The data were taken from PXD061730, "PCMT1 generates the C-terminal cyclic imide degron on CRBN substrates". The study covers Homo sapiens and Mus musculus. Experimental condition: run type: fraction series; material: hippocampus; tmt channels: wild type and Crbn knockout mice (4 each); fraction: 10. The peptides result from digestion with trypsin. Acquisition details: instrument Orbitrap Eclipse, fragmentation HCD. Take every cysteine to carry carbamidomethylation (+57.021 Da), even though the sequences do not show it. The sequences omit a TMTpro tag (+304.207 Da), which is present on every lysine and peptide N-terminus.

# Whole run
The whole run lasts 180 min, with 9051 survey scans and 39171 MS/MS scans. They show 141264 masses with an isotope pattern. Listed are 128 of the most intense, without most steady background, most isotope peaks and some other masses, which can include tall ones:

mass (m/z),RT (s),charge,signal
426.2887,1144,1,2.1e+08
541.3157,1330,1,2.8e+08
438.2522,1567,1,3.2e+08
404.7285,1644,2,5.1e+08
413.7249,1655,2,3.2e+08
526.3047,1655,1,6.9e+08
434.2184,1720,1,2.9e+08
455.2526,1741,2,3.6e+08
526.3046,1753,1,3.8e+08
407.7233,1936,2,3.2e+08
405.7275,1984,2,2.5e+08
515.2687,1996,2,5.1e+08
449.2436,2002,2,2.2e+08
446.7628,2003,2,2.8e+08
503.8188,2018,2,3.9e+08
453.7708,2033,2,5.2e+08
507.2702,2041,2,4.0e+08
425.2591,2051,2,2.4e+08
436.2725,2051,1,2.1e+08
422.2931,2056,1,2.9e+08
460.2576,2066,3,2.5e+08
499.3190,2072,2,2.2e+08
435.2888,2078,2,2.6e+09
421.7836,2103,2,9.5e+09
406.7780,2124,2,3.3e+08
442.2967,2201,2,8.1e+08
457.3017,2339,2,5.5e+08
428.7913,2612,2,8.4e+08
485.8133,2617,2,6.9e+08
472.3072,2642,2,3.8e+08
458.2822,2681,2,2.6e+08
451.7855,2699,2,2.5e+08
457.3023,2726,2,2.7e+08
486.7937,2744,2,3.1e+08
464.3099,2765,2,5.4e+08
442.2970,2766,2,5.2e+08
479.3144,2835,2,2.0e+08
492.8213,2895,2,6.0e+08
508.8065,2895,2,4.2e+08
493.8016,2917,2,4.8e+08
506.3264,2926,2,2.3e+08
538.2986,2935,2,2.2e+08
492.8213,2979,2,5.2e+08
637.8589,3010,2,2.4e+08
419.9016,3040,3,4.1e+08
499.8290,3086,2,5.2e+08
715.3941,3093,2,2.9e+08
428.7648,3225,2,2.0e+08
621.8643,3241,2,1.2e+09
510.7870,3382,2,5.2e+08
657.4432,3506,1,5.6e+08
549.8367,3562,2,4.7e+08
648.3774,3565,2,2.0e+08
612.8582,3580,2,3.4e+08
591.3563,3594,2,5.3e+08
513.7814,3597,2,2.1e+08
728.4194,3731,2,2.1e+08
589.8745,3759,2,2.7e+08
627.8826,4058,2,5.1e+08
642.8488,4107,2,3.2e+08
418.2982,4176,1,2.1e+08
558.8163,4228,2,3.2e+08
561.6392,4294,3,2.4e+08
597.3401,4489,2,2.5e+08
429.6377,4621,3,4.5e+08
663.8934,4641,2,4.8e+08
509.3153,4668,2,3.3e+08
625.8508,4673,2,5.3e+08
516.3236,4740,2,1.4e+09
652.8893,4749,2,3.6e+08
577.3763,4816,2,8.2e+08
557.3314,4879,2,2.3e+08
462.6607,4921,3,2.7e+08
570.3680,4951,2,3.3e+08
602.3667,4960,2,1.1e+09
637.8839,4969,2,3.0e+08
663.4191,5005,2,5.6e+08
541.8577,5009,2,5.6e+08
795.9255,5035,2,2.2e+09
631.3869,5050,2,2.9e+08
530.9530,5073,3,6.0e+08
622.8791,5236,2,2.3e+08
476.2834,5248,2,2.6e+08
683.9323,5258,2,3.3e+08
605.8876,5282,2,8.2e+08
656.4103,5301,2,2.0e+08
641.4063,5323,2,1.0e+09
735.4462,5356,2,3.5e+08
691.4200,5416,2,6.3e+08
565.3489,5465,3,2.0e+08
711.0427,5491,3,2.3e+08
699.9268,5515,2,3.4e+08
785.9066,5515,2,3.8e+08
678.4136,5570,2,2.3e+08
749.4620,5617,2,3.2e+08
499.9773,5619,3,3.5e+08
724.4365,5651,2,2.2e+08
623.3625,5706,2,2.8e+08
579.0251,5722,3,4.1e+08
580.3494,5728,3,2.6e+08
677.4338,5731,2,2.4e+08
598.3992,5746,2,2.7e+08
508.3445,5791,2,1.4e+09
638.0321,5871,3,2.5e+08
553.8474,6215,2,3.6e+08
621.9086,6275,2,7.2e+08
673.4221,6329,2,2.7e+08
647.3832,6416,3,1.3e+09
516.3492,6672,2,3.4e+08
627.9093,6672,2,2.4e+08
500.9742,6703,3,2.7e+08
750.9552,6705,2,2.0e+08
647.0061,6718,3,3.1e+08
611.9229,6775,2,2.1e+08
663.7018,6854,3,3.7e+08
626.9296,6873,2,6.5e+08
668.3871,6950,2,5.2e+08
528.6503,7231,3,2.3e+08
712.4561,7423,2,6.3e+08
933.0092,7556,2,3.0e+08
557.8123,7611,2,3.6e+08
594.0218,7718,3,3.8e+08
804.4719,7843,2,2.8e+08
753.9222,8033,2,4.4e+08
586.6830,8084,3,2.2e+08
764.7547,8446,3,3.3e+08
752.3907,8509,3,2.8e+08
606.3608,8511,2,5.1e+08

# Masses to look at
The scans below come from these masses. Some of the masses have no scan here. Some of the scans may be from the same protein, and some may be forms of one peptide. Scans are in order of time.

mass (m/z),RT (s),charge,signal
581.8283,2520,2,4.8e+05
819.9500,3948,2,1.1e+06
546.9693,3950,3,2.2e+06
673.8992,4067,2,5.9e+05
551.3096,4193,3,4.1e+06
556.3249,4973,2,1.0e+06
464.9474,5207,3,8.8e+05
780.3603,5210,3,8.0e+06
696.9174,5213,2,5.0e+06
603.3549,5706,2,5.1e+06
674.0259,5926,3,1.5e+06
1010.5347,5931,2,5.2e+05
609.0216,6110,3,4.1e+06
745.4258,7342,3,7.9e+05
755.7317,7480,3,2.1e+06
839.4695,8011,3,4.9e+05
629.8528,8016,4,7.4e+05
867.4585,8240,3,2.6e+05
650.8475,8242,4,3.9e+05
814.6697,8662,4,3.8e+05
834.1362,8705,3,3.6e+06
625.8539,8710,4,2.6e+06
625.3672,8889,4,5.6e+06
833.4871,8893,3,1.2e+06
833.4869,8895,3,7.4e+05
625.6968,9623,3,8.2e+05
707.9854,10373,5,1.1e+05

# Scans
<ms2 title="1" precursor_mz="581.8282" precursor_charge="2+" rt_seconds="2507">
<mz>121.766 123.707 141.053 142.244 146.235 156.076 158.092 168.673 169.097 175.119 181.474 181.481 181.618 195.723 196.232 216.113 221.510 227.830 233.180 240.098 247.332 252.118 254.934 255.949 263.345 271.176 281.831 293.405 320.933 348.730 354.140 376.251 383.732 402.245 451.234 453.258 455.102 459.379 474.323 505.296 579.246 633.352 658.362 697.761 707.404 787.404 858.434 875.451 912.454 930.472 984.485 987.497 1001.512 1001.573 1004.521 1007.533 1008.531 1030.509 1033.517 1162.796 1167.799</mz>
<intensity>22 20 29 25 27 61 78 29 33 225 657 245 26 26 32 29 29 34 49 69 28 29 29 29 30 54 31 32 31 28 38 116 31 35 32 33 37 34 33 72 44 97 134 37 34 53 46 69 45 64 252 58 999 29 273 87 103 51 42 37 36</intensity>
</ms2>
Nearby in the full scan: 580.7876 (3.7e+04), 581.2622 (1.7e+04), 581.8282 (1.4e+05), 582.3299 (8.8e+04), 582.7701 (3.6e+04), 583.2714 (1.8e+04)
Putative peptide: AEQQGGLR
Probability correct: 98%
Protein: Sperm-associated antigen 1 (Spag1, Q80ZX8)
Labelled peaks:
* 175.12 = y1+
* 658.36 = y6+
* 376.25 = b1+
* 633.35 = b3+
* 158.09 = y1-NH3+
* 505.30 = b2+
* 875.45 = b6+
* 271.18 = y2-NH3+
* 787.40 = y7+
* 858.43 = b6-NH3+
* 402.25 = y4+

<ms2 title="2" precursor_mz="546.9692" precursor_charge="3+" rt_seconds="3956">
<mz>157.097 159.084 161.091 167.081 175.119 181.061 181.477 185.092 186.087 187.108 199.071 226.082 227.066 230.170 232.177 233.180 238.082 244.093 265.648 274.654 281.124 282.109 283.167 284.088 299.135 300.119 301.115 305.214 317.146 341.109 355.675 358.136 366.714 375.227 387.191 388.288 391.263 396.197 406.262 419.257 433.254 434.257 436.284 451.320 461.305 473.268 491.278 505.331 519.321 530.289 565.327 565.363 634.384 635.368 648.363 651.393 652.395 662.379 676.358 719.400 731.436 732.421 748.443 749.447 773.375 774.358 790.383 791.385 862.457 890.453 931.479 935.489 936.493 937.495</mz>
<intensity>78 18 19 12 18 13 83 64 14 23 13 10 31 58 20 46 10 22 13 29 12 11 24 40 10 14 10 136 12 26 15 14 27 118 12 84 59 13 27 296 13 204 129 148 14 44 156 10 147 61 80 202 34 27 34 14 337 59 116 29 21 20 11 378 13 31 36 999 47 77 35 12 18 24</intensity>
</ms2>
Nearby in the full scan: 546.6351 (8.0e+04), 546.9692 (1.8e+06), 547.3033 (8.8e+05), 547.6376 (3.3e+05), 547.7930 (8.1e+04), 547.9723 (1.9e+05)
Putative peptide: EGGQDVPSNK
Probability correct: 99%
Protein: F-box-like/WD repeat-containing protein TBL1XR1 (Tbl1xr1, Q8BHJ5)
Labelled peaks:
* 791.39 = b5+
* 749.45 = y4+
* 652.40 = y3+
* 434.26 = b1+
* 565.36 = y2+
* 491.28 = b2+
* 451.32 = y1+
* 305.21 = intact tag
* 375.23 = y4++
* 676.36 = b4+
* 157.10 = PS-CO internal
* 890.45 = b6+
* 185.09 = PS internal
* 530.29 = b3-H2O+
* 862.46 = a6+
* 473.27 = b2-H2O+
* 648.36 = a4+
* 634.38 = y3-H2O+
* 774.36 = b5-NH3+
* 635.37 = y3-NH3+
* 406.26 = a1+
* 366.71 = y4-NH3++
* 244.09 = QD internal
* 731.44 = y4-H2O+
* 732.42 = y4-NH3+
* 358.14 = GGQD internal
* 186.09 = GQ internal
* 773.38 = b5-H2O+
* 167.08 = PS-H2O internal
* 281.12 = PSN-H2O internal
* 299.14 = PSN internal
* 301.12 = GQD internal

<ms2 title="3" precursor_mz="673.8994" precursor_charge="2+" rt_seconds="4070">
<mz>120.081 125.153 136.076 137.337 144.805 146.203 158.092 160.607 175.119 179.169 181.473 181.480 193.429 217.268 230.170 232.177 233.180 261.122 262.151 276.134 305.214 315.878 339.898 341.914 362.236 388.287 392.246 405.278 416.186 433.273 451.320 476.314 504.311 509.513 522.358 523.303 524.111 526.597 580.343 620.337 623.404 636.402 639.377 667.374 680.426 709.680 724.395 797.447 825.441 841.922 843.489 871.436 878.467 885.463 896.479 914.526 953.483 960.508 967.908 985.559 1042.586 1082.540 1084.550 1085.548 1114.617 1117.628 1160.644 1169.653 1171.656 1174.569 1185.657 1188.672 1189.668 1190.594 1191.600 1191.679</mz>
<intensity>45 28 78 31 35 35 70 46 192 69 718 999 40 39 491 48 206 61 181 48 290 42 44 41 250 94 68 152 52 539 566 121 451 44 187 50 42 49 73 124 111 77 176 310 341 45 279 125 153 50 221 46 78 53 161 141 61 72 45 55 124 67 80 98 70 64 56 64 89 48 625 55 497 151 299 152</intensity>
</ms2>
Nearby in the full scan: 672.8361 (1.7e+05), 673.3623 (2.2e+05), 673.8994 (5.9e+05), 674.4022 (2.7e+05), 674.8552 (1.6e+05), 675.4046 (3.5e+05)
Putative peptide: GAAYGTAK
Probability correct: 99%
Protein: V-type proton ATPase 16 kDa proteolipid subunit c (Atp6v0c, P63082)
Labelled peaks:
* 451.32 = y1+
* 433.27 = b2+
* 504.31 = b3+
* 680.43 = y4+
* 667.37 = b4+
* 305.21 = intact tag
* 724.40 = b5+
* 362.24 = b1+
* 843.49 = y5+
* 522.36 = y2+
* 639.38 = a4+
* 896.48 = b7+
* 825.44 = b6+
* 405.28 = a2+
* 914.53 = y6+
* 797.45 = a6+
* 476.31 = a3+
* 623.40 = y3+
* 136.08 = Imm-Y
* 878.47 = b7-H2O+
* 985.56 = y7+

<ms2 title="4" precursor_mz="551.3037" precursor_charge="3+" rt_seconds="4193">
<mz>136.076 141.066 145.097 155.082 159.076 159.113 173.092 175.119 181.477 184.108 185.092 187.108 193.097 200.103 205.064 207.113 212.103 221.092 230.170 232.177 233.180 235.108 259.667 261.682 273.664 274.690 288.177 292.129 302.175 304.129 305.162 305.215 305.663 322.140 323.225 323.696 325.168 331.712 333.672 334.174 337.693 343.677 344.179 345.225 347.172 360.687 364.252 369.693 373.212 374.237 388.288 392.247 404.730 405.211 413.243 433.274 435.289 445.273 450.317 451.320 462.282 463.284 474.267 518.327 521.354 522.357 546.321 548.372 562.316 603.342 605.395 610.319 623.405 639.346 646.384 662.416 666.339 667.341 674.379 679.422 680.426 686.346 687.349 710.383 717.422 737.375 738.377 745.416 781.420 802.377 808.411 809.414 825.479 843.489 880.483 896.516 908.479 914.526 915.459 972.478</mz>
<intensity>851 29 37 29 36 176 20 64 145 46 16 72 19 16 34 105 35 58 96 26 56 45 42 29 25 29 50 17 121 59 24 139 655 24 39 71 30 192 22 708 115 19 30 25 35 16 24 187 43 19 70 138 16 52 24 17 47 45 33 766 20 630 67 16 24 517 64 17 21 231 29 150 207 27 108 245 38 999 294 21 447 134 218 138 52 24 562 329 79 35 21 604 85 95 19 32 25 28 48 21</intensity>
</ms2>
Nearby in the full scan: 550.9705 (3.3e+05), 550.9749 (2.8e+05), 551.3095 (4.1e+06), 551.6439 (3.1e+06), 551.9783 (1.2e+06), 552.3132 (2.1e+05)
Relative to scan 3, this peptide measures about 305.11 Da heavier. The peaks in common include scan 3's y1+, y2+, y3+, y4+, y5+ and y6+. Shifted by that mass: scan 3's b1+ to 667.34 (b4+ here), b2+ to 738.38 (b5+ here), b3+ to 809.41 (b6+ here), b4+ to 972.48 (b7+ here).
Putative peptide: SAM(+15.99)GAAYGTAK
Probability correct: 99%
Protein: V-type proton ATPase 16 kDa proteolipid subunit c (Atp6v0c, P63082)
Labelled peaks:
* 667.34 = b4+
* 136.08 = Imm-Y
* 451.32 = y1+
* 463.28 = b2+
* 809.41 = b6+
* 738.38 = b5+
* 522.36 = y2+
* 680.43 = y4+
* 745.42 = b6-CH4SO+
* 674.38 = b5-CH4SO+
* 662.42 = y4-H2O+
* 603.34 = b4-CH4SO+
* 623.41 = y3+
* 331.71 = y4-H2O++
* 610.32 = b3+
* 305.22 = intact tag
* 392.25 = b1+
* 710.38 = a5+
* 207.11 = AY-CO internal
* 843.49 = y5+
* 825.48 = y5-H2O+
* 781.42 = a6+
* 546.32 = b3-CH4SO+
* 304.13 = YGT-H2O internal
* 221.09 = YG internal
* 435.29 = a2+
* 235.11 = AY internal
* 445.27 = b2-H2O+
* 145.10 = TA-CO internal
* 159.08 = GT internal
* 205.06 = M(+15.99)G internal
* 896.52 = y6-H2O+
* 261.68 = y2++
* 155.08 = TA-H2O internal
* 605.40 = y3-H2O+
* 141.07 = GT-H2O internal
* 914.53 = y6+
* 639.35 = a4+
* 908.48 = b7-CH4SO+
* 364.25 = a1+
* 322.14 = YGT internal
* 413.24 = y5-H2O++
* 972.48 = b7+
* 173.09 = TA internal
* 193.10 = YG-CO internal
* 292.13 = AYG internal
* 200.10 = GAA internal

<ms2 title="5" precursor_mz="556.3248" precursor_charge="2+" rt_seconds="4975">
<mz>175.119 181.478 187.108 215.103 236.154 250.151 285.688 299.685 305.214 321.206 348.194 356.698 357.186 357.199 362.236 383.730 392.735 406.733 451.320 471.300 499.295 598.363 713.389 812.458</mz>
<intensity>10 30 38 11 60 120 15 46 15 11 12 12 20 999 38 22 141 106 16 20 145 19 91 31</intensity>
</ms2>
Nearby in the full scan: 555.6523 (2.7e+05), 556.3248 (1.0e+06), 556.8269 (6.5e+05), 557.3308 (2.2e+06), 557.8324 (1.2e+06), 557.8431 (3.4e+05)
Putative peptide: GHVDVLAP
Probability correct: 99%
Protein: ATP-dependent RNA helicase DDX1 (Ddx1, Q91VR5)
Labelled peaks:
* 357.20 = b4++
* 499.30 = b2+
* 406.73 = b5++
* 713.39 = b4+
* 362.24 = b1+
* 187.11 = y2+
* 812.46 = b5+
* 471.30 = a2+
* 598.36 = b3+
* 305.21 = intact tag
* 348.19 = b4-H2O++
* 215.10 = VD internal

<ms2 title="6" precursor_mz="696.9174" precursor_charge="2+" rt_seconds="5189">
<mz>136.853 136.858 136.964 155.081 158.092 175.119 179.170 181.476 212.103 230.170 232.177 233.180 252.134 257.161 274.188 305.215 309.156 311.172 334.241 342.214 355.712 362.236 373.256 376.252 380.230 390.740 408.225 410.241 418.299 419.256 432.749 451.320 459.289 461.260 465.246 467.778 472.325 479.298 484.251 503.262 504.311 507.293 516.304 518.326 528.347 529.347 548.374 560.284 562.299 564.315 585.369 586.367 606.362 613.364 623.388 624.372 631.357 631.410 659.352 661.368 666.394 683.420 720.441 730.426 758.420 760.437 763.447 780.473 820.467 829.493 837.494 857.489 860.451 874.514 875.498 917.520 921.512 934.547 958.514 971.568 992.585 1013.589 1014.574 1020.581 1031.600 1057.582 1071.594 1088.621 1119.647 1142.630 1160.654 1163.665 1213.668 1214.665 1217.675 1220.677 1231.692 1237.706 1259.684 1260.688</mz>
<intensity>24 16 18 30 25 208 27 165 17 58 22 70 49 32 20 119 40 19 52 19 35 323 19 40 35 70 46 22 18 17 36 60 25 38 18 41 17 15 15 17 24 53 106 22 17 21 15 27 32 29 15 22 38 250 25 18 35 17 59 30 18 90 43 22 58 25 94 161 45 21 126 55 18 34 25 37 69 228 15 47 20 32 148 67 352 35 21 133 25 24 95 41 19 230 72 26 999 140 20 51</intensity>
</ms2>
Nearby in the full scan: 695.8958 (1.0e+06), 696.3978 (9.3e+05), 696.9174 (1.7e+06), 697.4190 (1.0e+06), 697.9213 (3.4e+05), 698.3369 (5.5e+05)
Putative peptide: GPPGPPGGVVVR
Probability correct: 99%
Protein: Contactin-2 (Cntn2, Q61330)
Labelled peaks:
* 1031.60 = y11+
* 362.24 = b1+
* 613.36 = b4+
* 934.55 = y10+
* 175.12 = y1+
* 780.47 = y8+
* 1014.57 = y11-NH3+
* 837.49 = y9+
* 305.22 = intact tag
* 516.30 = y11++
* 763.45 = y8-NH3+
* 683.42 = y7+
* 390.74 = y8++
* 921.51 = b8+
* 1020.58 = b9+
* 507.29 = PPGGVV internal
* 334.24 = a1+
* 252.13 = PPG internal
* 408.23 = PPGGV internal
* 820.47 = y9-NH3+
* 467.78 = y10++
* 309.16 = GPPG internal
* 917.52 = y10-NH3+
* 257.16 = y2-NH3+
* 155.08 = PG internal
* 158.09 = y1-NH3+
* 459.29 = b2+
* 1119.65 = b10+
* 586.37 = y6+
* 410.24 = PGGVV internal
* 529.35 = y5+
* 992.59 = a9+
* 274.19 = y2+
* 342.21 = y7++
* 311.17 = PGGV internal
* 373.26 = y3+
* 666.39 = y7-NH3+
* 528.35 = a3+
* 503.26 = PPGPPG internal
* 472.33 = y4+
* 212.10 = PGG internal
* 585.37 = a4+

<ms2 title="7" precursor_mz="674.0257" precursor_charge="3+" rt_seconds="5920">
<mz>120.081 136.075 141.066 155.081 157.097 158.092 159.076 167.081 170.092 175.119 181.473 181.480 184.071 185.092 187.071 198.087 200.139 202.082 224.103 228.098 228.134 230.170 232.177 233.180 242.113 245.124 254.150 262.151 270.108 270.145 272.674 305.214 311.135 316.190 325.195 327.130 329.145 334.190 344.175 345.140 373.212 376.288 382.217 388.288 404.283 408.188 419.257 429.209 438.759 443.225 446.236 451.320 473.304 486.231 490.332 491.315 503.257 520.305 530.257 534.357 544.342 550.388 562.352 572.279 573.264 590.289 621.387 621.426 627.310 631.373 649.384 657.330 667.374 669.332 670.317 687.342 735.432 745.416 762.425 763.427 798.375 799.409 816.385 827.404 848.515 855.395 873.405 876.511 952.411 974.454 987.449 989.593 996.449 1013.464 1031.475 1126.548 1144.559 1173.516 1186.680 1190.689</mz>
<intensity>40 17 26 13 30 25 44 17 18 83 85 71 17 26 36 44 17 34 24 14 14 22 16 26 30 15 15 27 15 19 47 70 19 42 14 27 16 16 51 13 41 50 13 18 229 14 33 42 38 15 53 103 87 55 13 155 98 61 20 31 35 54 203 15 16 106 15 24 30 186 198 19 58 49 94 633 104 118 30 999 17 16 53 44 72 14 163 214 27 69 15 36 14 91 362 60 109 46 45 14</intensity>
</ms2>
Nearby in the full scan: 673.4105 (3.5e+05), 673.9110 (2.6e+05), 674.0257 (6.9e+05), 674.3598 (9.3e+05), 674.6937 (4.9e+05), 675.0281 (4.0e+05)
Putative peptide: VSASNILGTGEPSGPSSR
Probability correct: 99%
Protein: Contactin-2 (Cntn2, Q61330)
Labelled peaks:
* 763.43 = b5+
* 687.34 = y7+
* 1031.48 = y11+
* 404.28 = b1+
* 876.51 = b6+
* 562.35 = b3+
* 649.38 = b4+
* 631.37 = b4-H2O+
* 873.41 = y9+
* 491.32 = b2+
* 745.42 = b5-H2O+
* 1144.56 = y12+
* 590.29 = y6+
* 735.43 = a5+
* 503.26 = y5+
* 670.32 = y7-NH3+
* 1013.46 = y11-H2O+
* 473.30 = b2-H2O+
* 175.12 = y1+
* 848.52 = a6+
* 305.21 = intact tag
* 974.45 = y10+
* 1126.55 = y12-H2O+
* 486.23 = y5-NH3+
* 446.24 = y4+
* 816.39 = y8+
* 344.18 = y7++
* 376.29 = a1+
* 669.33 = y7-H2O+
* 1186.68 = b10-H2O+
* 159.08 = SA internal
* 429.21 = y4-NH3+
* 187.07 = GE internal
* 989.59 = b7+
* 544.34 = b3-H2O+
* 202.08 = SN internal
* 534.36 = a3+
* 242.11 = PSG internal
* 157.10 = PS-CO internal
* 262.15 = y2+
* 185.09 = PS internal
* 141.07 = SA-H2O internal
* 158.09 = y1-NH3+
* 224.10 = PSG-H2O internal
* 200.14 = NI-CO internal
* 798.38 = y8-H2O+
* 167.08 = PS-H2O internal
* 184.07 = SN-H2O internal
* 329.15 = SGPS internal
* 573.26 = y6-NH3+
* 245.12 = y2-NH3+
* 621.39 = a4+
* 572.28 = y6-H2O+
* 228.13 = NI internal
* 855.40 = y9-H2O+
* 155.08 = GP internal
* 345.14 = GTGE internal
Probable co-eluting peptide: NTFCSGSDLNAVK/3 at m/z 674.36, with y1+ 451.32, b2+ 520.31, y2+ 550.39, y3+ 621.43, b3+ 667.37, b4+ 827.40, b8+ 1173.52

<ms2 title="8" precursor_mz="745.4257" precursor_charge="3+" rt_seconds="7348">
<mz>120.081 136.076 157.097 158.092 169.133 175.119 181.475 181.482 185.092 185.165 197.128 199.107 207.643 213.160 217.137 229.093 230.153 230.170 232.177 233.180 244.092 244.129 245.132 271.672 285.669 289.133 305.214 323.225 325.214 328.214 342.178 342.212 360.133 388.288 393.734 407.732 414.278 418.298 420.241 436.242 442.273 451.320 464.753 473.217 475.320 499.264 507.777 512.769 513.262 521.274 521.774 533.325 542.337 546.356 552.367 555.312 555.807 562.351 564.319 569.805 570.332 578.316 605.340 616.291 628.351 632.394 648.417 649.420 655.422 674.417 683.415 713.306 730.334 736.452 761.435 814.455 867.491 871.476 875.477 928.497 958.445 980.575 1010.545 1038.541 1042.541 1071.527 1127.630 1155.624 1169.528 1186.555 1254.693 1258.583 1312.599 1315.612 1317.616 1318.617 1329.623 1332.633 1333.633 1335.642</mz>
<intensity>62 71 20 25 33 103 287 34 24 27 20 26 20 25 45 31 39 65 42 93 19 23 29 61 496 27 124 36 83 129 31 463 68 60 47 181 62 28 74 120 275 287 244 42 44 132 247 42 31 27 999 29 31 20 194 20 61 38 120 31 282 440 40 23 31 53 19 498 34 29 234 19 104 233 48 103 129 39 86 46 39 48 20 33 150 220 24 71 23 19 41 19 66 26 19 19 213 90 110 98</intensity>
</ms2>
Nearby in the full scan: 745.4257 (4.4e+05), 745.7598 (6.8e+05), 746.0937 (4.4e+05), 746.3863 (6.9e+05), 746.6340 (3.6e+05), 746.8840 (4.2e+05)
Putative peptide: HQLMGGNLVIMSPTK
Probability correct: 99%
Protein: Contactin-2 (Cntn2, Q61330)
Labelled peaks:
* 521.77 = b7++
* 649.42 = y3+
* 285.67 = b2++
* 342.21 = b3++
* 578.32 = b8++
* 451.32 = y1+
* 570.33 = b2+
* 442.27 = b1+
* 464.75 = b6++
* 683.42 = b3+
* 736.45 = y4+
* 552.37 = y2+
* 407.73 = b4++
* 1042.54 = b7+
* 867.49 = y5+
* 305.21 = intact tag
* 436.24 = b5++
* 814.46 = b4+
* 325.21 = y3++
* 1155.62 = b8+
* 360.13 = MGGN internal
* 414.28 = a1+
* 632.39 = y3-NH3+
* 980.58 = y6+
* 928.50 = b6+
* 217.14 = LM-CO internal
* 512.77 = b7-H2O++
* 1254.69 = b9+
* 871.48 = b5+
* 655.42 = a3+
* 513.26 = b7-NH3++
* 342.18 = GGNL internal
* 569.81 = b8-NH3++
* 229.09 = GGN internal
* 542.34 = a2+
* 245.13 = LM internal
* 185.17 = LV-CO internal
* 199.11 = PT internal
* 213.16 = LV internal
* 185.09 = SP internal
* 1127.63 = a8+
* 157.10 = SP-CO internal

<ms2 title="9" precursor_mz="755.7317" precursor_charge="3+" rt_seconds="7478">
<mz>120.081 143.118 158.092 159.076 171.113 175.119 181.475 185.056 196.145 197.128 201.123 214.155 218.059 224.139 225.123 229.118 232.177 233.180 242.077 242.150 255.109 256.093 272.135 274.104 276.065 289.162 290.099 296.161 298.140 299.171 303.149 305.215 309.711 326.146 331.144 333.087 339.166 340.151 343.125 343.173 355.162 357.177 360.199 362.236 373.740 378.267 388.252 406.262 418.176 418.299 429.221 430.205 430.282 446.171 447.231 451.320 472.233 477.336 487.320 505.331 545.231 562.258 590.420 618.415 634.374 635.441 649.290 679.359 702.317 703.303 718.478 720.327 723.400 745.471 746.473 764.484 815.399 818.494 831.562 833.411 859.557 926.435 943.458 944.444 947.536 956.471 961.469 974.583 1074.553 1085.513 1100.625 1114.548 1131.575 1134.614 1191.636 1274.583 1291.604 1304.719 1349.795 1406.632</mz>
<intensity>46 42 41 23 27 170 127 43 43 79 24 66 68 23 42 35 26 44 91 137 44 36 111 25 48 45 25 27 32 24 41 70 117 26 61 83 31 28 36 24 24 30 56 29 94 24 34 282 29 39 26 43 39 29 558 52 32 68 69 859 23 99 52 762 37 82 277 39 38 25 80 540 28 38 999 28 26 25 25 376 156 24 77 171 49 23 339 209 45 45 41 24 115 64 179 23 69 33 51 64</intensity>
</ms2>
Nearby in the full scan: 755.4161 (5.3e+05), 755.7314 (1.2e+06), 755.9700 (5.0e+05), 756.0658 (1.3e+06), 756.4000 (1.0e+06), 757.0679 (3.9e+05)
Putative peptide: TVLQIDCGIQLASDSANR
Probability correct: 99%
Protein: Sperm-associated antigen 1 (Spag1, Q80ZX8)
Labelled peaks:
* 746.47 = b4+
* 505.33 = b2+
* 618.42 = b3+
* 447.23 = y4+
* 720.33 = y7+
* 833.41 = y8+
* 961.47 = y9+
* 406.26 = b1+
* 649.29 = y6+
* 974.58 = b6+
* 1191.64 = b8+
* 944.44 = y9-NH3+
* 175.12 = y1+
* 859.56 = b5+
* 242.15 = LQ internal
* 1131.58 = y11+
* 272.14 = y2-NH3+
* 562.26 = y5+
* 333.09 = DCG internal
* 718.48 = a4+
* 943.46 = y9-H2O+
* 305.22 = intact tag
* 487.32 = b2-H2O+
* 1291.60 = y12+
* 218.06 = CG internal
* 477.34 = a2+
* 214.16 = LQ-CO internal
* 1406.63 = y13+
* 1134.61 = b7+
* 331.14 = CGI internal
* 360.20 = y3+
* 590.42 = a3+
* 276.07 = DC internal
* 1074.55 = y10+
* 289.16 = y2+
* 430.21 = y4-NH3+
* 143.12 = GI-CO internal
* 158.09 = y1-NH3+
* 702.32 = y7-H2O+
* 256.09 = ASD-H2O internal
* 229.12 = ID internal
* 1304.72 = b9+
* 472.23 = y9-H2O++
* 357.18 = QID internal
* 446.17 = IDCG internal
* 171.11 = GI internal
* 429.22 = y4-H2O+
* 815.40 = y8-H2O+
* 831.56 = a5+
* 703.30 = y7-NH3+
* 290.10 = SDS internal
* 274.10 = ASD internal
* 378.27 = a1+
* 1114.55 = y11-NH3+
* 201.12 = ID-CO internal
* 343.17 = y3-NH3+
* 299.17 = GIQ internal
* 159.08 = AS internal
* 1274.58 = y12-NH3+
* 545.23 = y5-NH3+

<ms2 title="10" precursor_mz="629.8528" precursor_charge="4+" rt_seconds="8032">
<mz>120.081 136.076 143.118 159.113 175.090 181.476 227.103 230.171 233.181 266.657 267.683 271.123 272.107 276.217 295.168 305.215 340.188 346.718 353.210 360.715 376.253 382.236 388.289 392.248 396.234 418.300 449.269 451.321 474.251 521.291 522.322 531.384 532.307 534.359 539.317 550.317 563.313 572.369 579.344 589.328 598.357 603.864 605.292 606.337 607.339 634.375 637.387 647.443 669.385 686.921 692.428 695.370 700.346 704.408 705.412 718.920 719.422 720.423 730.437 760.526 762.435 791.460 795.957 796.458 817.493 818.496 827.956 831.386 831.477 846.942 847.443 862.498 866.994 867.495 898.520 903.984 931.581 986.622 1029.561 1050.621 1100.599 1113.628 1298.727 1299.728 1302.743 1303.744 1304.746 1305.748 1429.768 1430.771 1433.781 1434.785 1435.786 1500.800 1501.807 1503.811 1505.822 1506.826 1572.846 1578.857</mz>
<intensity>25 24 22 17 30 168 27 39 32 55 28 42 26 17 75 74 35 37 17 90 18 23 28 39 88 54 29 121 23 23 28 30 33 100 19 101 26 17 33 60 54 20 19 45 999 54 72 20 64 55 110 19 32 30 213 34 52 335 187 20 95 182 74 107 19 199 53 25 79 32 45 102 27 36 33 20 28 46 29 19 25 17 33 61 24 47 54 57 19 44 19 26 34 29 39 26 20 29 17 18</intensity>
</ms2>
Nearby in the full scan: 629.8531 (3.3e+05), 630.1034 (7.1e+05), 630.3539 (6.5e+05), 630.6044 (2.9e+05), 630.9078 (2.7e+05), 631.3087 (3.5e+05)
Putative peptide: SGTGIAAMSVMRPELIM(+15.99)K
Probability correct: 99%
Protein: V-type proton ATPase 16 kDa proteolipid subunit c (Atp6v0c, P63082)
Labelled peaks:
* 607.34 = b4+
* 720.42 = b5+
* 730.44 = y10-CH4SO++
* 791.46 = b6+
* 451.32 = y1+
* 692.43 = a5+
* 796.46 = y11-CH4SO++ iso1
* 862.50 = b7+
* 550.32 = b3+
* 534.36 = y2-CH4SO+
* 762.44 = y10++
* 795.96 = y11-CH4SO++
* 305.22 = intact tag
* 637.39 = y8-CH4SO++
* 669.39 = y8++
* 589.33 = b4-H2O+
* 686.92 = y9-CH4SO++
* 598.36 = y2+
* 827.96 = y11++
* 719.42 = y9++ iso1
* 986.62 = y6-CH4SO+
* 847.44 = b14++ iso1
* 392.25 = b1+
* 340.19 = PEL internal
* 718.92 = y9++
* 532.31 = b3-H2O+
* 579.34 = a4+
* 846.94 = b14++
* 449.27 = b2+
* 1506.83 = y10-NH3+
* 522.32 = a3+
* 227.10 = PE internal
* 474.25 = SVMR internal
* 760.53 = y4-CH4SO+
* 647.44 = y3-CH4SO+
* 603.86 = y7++
* 1050.62 = y6+

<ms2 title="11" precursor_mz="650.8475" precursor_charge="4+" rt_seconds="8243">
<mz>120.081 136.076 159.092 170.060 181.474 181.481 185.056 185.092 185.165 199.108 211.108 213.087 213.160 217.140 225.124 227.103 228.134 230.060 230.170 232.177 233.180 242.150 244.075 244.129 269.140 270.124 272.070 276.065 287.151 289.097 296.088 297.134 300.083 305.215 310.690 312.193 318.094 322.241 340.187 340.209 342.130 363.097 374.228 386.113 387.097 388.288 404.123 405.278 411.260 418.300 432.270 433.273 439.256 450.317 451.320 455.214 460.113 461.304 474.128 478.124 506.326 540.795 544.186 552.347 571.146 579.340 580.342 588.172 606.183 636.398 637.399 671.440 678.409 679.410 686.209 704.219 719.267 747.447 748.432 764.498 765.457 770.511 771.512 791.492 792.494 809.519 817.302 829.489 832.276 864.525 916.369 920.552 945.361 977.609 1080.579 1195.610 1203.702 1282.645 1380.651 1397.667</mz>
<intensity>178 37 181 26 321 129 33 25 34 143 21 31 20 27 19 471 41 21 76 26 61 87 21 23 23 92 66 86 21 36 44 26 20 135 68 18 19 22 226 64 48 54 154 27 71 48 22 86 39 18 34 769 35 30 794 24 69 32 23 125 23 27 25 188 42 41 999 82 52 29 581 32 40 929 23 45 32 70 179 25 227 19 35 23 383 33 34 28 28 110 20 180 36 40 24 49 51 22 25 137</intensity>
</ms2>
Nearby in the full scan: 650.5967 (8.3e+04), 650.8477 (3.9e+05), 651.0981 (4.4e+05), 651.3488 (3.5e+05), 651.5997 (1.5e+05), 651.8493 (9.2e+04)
Putative peptide: QFVLQCDSDPELVQWK
Probability correct: 99%
Protein: Beta-adrenergic receptor kinase 1 (Grk2, Q99MK8)
Labelled peaks:
* 580.34 = b2+
* 679.41 = b3+
* 451.32 = y1+
* 433.27 = b1+
* 637.40 = y2+
* 227.10 = PE internal
* 792.49 = b4+
* 765.46 = y3+
* 340.19 = PEL internal
* 552.35 = a2+
* 159.09 = Imm-W
* 920.55 = b5+
* 748.43 = y3-NH3+
* 120.08 = Imm-F
* 199.11 = PE-CO internal
* 1397.67 = b9+
* 305.22 = intact tag
* 478.12 = CDSD internal
* 864.53 = y4+
* 242.15 = LQ internal
* 276.07 = CD internal
* 405.28 = a1+
* 747.45 = y3-H2O+
* 310.69 = y2-NH3++
* 363.10 = CDS internal
* 1203.70 = y7+
* 1195.61 = b7+
* 342.13 = DPE internal
* 228.13 = VQ internal
* 977.61 = y5+
* 289.10 = QC internal
* 439.26 = PELV internal
* 185.17 = VL-CO internal
* 213.09 = DP internal
* 764.50 = a4+
* 1380.65 = b9-NH3+
* 185.09 = DP-CO internal
* 455.21 = DPEL internal
* 1080.58 = b6+
* 404.12 = QCD internal
* 1282.65 = b8+
* 213.16 = VL internal
* 300.08 = DSD-H2O internal
* 318.09 = DSD internal

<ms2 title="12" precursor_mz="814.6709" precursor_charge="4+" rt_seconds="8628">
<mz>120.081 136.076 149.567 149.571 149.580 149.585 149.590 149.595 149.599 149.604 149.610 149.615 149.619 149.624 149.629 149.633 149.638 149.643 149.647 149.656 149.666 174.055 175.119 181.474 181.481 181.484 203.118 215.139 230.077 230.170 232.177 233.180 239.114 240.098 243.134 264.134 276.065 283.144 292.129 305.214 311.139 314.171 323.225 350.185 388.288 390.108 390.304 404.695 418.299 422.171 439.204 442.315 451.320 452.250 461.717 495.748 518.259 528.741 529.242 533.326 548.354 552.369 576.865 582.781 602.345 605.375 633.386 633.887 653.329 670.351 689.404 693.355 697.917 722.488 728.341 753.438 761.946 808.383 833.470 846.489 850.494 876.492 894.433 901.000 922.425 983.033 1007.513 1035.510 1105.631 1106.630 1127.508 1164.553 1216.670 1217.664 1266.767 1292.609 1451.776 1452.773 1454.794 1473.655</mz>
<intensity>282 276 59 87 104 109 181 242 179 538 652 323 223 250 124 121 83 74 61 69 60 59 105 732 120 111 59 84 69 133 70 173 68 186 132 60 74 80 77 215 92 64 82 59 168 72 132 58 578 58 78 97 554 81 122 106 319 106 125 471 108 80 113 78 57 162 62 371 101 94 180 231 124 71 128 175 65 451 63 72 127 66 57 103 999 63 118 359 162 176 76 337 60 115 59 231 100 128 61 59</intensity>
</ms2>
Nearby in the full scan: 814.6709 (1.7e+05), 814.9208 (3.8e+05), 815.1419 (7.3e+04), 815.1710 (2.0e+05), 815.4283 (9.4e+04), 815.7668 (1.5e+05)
Putative peptide: IDCDNLEQYFMQQGGGPDKK
Probability correct: 99%
Protein: ATP-dependent RNA helicase DDX1 (Ddx1, Q91VR5)
Labelled peaks:
* 922.43 = b5+
* 418.30 = b1+
* 451.32 = y1+
* 533.33 = b2+
* 808.38 = b4+
* 633.89 = y7++
* 1035.51 = b6+
* 1164.55 = b7+
* 120.08 = Imm-F
* 136.08 = Imm-Y
* 1292.61 = b8+
* 693.36 = b3+
* 305.21 = intact tag
* 689.40 = y8-NH3++
* 753.44 = y9-NH3++
* 605.38 = y6++
* 390.30 = a1+
* 697.92 = y8++
* 1007.51 = a6+
* 576.87 = y5++
* 548.35 = y4++
* 901.00 = y11++
* 442.32 = y2++
* 390.11 = CDN internal
* 761.95 = y9++
* 1266.77 = y7+
* 894.43 = a5+

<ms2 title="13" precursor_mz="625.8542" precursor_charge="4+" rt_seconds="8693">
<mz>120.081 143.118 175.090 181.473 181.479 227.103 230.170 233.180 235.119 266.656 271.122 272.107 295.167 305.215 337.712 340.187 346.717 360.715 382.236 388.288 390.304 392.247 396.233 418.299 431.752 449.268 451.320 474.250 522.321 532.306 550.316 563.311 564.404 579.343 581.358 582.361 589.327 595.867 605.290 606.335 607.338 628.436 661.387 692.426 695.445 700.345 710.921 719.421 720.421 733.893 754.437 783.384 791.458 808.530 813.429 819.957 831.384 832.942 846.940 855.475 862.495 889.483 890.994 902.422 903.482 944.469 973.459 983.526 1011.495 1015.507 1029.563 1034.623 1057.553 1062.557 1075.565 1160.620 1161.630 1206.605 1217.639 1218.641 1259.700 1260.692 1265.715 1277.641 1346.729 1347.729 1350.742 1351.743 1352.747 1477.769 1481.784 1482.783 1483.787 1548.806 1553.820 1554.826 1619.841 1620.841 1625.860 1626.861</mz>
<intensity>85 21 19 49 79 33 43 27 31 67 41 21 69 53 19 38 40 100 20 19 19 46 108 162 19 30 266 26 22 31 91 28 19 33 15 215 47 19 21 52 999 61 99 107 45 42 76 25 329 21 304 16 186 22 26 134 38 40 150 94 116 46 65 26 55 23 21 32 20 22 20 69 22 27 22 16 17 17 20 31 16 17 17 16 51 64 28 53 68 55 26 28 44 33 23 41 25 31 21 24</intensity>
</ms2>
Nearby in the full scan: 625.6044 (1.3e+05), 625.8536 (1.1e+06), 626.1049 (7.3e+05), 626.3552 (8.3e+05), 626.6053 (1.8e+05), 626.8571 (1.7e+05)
Relative to scan 10, this peptide measures about 15.99 Da lighter. Recurring here: that scan's b2+, b3+, b4+, b5+, b6+, b7+, b14++ and y1+. Moved by the same mass, divided by the ion's charge: that scan's y2+ to 582.36, y6+ to 1034.62, y7++ to 595.87, y8++ to 661.39, y9++ to 710.92.
Putative peptide: SGTGIAAMSVMRPELIMK
Probability correct: 99%
Protein: V-type proton ATPase 16 kDa proteolipid subunit c (Atp6v0c, P63082)
Labelled peaks:
* 607.34 = b4+
* 720.42 = b5+
* 754.44 = y10++
* 451.32 = y1+
* 582.36 = y2+
* 791.46 = b6+
* 846.94 = b14++
* 819.96 = y11++
* 862.50 = b7+
* 692.43 = a5+
* 661.39 = y8++
* 855.48 = y12++
* 550.32 = b3+
* 710.92 = y9++
* 1034.62 = y6+
* 890.99 = y13++
* 903.48 = b15++
* 305.22 = intact tag
* 589.33 = b4-H2O+
* 392.25 = b1+
* 695.45 = y3+
* 340.19 = PEL internal
* 227.10 = PE internal
* 579.34 = a4+
* 532.31 = b3-H2O+
* 449.27 = b2+
* 1062.56 = b9-H2O+
* 474.25 = SVMR internal
* 522.32 = a3+
* 808.53 = y4+
* 733.89 = b12++
* 595.87 = y7++
* 1161.63 = b10-H2O+

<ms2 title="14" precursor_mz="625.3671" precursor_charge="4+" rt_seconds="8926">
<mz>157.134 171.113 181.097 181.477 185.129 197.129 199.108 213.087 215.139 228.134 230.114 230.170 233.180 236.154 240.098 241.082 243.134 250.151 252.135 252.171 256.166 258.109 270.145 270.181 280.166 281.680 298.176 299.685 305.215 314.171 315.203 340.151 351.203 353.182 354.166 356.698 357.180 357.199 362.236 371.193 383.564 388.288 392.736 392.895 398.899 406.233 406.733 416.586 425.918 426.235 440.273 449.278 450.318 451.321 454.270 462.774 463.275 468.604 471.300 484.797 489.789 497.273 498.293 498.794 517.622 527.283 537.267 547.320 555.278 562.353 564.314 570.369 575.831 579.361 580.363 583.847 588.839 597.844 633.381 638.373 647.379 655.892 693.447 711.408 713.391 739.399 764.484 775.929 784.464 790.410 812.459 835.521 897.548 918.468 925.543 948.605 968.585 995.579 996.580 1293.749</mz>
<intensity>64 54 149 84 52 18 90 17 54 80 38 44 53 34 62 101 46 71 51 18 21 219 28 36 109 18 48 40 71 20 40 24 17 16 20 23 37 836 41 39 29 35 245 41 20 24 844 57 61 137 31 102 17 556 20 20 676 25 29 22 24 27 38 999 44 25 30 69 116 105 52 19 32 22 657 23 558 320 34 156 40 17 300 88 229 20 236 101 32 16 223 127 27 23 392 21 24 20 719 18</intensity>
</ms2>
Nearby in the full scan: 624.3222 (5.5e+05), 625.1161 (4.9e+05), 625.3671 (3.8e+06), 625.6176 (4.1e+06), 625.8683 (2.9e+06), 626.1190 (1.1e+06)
Relative to scan 5, this peptide measures about 1386.80 Da heavier. Recurring here: that scan's b1+, b4+, b4++, b5+ and b5++.
Putative peptide: GHVDVLAPTVQELAALEK
Probability correct: 99%
Protein: ATP-dependent RNA helicase DDX1 (Ddx1, Q91VR5)
Labelled peaks:
* 498.79 = b7++
* 406.73 = b5++
* 357.20 = b4++
* 996.58 = b7+
* 463.28 = b6++
* 580.36 = y2+
* 588.84 = b9-H2O++
* 451.32 = y1+
* 925.54 = b6+
* 597.84 = b9++
* 693.45 = y3+
* 764.48 = y4+
* 713.39 = b4+
* 812.46 = b5+
* 258.11 = QE internal
* 638.37 = b10-H2O++
* 181.10 = PT-H2O internal
* 426.24 = PTVQ internal
* 835.52 = y5+
* 555.28 = PTVQE internal
* 280.17 = PTV-H2O internal
* 562.35 = y2-H2O+
* 775.93 = b12++
* 199.11 = PT internal
* 711.41 = b11++
* 228.13 = VQ internal
* 250.15 = b2++
* 305.22 = intact tag
* 547.32 = b8++
* 157.13 = LA-CO internal
* 240.10 = QE-H2O internal
* 171.11 = PT-CO internal
* 215.14 = EL-CO internal
* 185.13 = LA internal
* 252.14 = APT-H2O internal
* 298.18 = PTV internal
* 243.13 = EL internal
* 362.24 = b1+
* 299.69 = b3++
* 647.38 = b10++
* 371.19 = QEL internal
* 230.11 = QE-CO internal
* 357.18 = VQE internal
* 784.46 = a5+
* 471.30 = a2+
* 270.15 = APT internal
* 897.55 = a6+
* 968.59 = a7+
* 489.79 = b7-H2O++
* 256.17 = LAA internal
* 948.61 = y6+
* 314.17 = VDV internal
* 454.27 = b6-H2O++
* 570.37 = a3+
* 281.68 = y2-H2O++
* 1293.75 = b10+
* 353.18 = QEL-H2O internal

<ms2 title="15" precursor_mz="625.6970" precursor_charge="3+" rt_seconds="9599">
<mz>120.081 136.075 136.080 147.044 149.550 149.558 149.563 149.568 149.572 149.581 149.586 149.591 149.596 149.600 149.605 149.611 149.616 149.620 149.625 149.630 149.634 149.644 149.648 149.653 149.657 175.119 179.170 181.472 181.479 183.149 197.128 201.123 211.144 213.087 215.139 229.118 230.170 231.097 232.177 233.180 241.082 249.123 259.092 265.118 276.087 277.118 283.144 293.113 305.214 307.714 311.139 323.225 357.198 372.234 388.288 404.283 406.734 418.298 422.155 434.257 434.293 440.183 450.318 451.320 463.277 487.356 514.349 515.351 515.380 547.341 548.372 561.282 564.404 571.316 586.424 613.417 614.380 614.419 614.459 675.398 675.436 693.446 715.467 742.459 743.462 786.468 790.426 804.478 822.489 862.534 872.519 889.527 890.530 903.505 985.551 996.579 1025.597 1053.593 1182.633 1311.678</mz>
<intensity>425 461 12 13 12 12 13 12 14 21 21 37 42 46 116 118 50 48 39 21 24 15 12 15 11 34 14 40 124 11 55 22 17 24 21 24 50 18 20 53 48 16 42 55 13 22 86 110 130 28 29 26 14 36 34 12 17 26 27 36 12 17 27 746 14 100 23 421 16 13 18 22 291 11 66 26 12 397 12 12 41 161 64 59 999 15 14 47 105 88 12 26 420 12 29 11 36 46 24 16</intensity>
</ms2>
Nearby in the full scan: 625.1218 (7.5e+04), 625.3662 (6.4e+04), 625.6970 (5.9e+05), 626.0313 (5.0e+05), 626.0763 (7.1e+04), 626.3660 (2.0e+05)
Putative peptide: PLVEFYEEIK
Probability correct: 99%
Protein: Beta-adrenergic receptor kinase 1 (Grk2, Q99MK8)
Labelled peaks:
* 743.46 = b4+
* 451.32 = y1+
* 136.08 = Imm-Y
* 120.08 = Imm-F
* 515.35 = b2+
* 890.53 = b5+
* 614.42 = b3+
* 564.40 = y2+
* 693.45 = y3+
* 305.21 = intact tag
* 293.11 = YE internal
* 822.49 = y4+
* 487.36 = a2+
* 862.53 = a5+
* 283.14 = FY-CO internal
* 586.42 = a3+
* 715.47 = a4+
* 265.12 = YE-CO internal
* 241.08 = EE-H2O internal
* 804.48 = y4-H2O+
* 1053.59 = b6+
* 259.09 = EE internal
* 675.44 = y3-H2O+
* 1025.60 = a6+
* 985.55 = y5+
* 311.14 = FY internal
* 422.16 = YEE internal
* 1182.63 = b7+
* 229.12 = VE internal
* 277.12 = EF internal
* 201.12 = VE-CO internal
* 231.10 = EE-CO internal
* 440.18 = EFY internal
* 1311.68 = b8+
* 249.12 = EF-CO internal
* 872.52 = b5-H2O+
* 434.29 = y1-NH3+

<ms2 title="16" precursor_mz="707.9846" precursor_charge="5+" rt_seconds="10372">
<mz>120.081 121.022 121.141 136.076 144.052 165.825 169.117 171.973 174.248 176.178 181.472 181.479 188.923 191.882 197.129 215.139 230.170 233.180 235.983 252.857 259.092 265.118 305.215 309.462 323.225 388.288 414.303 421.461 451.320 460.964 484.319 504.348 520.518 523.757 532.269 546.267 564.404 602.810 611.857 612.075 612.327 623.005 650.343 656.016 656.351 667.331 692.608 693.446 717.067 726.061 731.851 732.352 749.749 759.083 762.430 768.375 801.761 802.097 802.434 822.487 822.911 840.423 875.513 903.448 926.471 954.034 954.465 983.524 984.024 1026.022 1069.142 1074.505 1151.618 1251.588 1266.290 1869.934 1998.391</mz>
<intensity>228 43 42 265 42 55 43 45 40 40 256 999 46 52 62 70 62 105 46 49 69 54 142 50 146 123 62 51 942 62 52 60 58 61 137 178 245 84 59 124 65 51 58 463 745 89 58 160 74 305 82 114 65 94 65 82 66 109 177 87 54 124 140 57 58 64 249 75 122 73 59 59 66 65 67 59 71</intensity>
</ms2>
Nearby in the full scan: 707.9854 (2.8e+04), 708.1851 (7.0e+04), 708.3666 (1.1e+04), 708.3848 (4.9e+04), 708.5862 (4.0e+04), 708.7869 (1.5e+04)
Relative to scan 15, this peptide measures about 1660.82 Da heavier. Recurring here: scan 15's y1+, y2+, y3+ and y4+.
Putative peptide: DFCLNHLEEAKPLVEFYEEIK
Probability correct: 99%
Protein: Beta-adrenergic receptor kinase 1 (Grk2, Q99MK8)
Labelled peaks:
* 451.32 = y1+
* 656.35 = b11+++ iso1
* 656.02 = b11+++
* 726.06 = b13+++
* 136.08 = Imm-Y
* 954.47 = b5+
* 564.40 = y2+
* 120.08 = Imm-F
* 546.27 = b6++
* 802.43 = b15+++ iso1
* 693.45 = y3+
* 305.22 = intact tag
* 840.42 = b4+
* 984.02 = b11++ iso1
* 732.35 = b9++ iso1
* 802.10 = b15+++
* 759.08 = b14+++
* 667.33 = b8++
* 822.49 = y4+
* 602.81 = b7++
* 731.85 = b9++
* 983.52 = b11++
* 762.43 = EEAK internal
* 1074.51 = b6-NH3+
* 926.47 = a5+

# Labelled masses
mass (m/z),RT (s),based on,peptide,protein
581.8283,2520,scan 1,AEQQGGLR,Spag1
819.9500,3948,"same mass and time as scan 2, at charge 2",EGGQDVPSNK,Tbl1xr1
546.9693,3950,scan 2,EGGQDVPSNK,Tbl1xr1
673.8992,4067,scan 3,GAAYGTAK,Atp6v0c
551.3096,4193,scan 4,SAM(+15.99)GAAYGTAK,Atp6v0c
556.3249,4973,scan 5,GHVDVLAP,Ddx1
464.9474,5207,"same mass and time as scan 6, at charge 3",GPPGPPGGVVVR,Cntn2
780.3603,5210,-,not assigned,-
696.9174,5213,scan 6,GPPGPPGGVVVR,Cntn2
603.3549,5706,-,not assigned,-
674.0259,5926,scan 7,VSASNILGTGEPSGPSSR,Cntn2
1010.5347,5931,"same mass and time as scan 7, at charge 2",VSASNILGTGEPSGPSSR,Cntn2
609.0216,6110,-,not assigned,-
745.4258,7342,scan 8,HQLMGGNLVIMSPTK,Cntn2
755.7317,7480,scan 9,TVLQIDCGIQLASDSANR,Spag1
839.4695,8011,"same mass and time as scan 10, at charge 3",SGTGIAAMSVMRPELIM(+15.99)K,Atp6v0c
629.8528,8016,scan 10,SGTGIAAMSVMRPELIM(+15.99)K,Atp6v0c
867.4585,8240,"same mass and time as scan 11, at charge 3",QFVLQCDSDPELVQWK,Grk2
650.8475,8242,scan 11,QFVLQCDSDPELVQWK,Grk2
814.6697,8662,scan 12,IDCDNLEQYFMQQGGGPDKK,Ddx1
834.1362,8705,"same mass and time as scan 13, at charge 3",SGTGIAAMSVMRPELIMK,Atp6v0c
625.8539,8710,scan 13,SGTGIAAMSVMRPELIMK,Atp6v0c
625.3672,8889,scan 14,GHVDVLAPTVQELAALEK,Ddx1
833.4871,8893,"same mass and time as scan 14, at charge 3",GHVDVLAPTVQELAALEK,Ddx1
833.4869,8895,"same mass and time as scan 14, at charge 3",GHVDVLAPTVQELAALEK,Ddx1
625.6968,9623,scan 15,PLVEFYEEIK,Grk2
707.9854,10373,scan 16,DFCLNHLEEAKPLVEFYEEIK,Grk2

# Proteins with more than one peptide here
- Scans 1 and 9: 2 peptides of Sperm-associated antigen 1 (Spag1, Q80ZX8). These scans cover residues 401-408 and 531-548 of its 901 residues.
- Scans 3, 4, 10 and 13: 3 peptides of V-type proton ATPase 16 kDa proteolipid subunit c (Atp6v0c, P63082). These scans cover residues 26-54 of its 155 residues.
- Scans 5, 12 and 14: 3 peptides of ATP-dependent RNA helicase DDX1 (Ddx1, Q91VR5). These scans cover residues 517-536 and 703-720 of its 740 residues.
- Scans 6, 7 and 8: 3 peptides of Contactin-2 (Cntn2, Q61330). These scans cover residues 90-104, 608-619 and 687-704 of its 1040 residues.
- Scans 11, 15 and 16: 3 peptides of Beta-adrenergic receptor kinase 1 (Grk2, Q99MK8). These scans cover residues 70-90 and 629-644 of its 689 residues.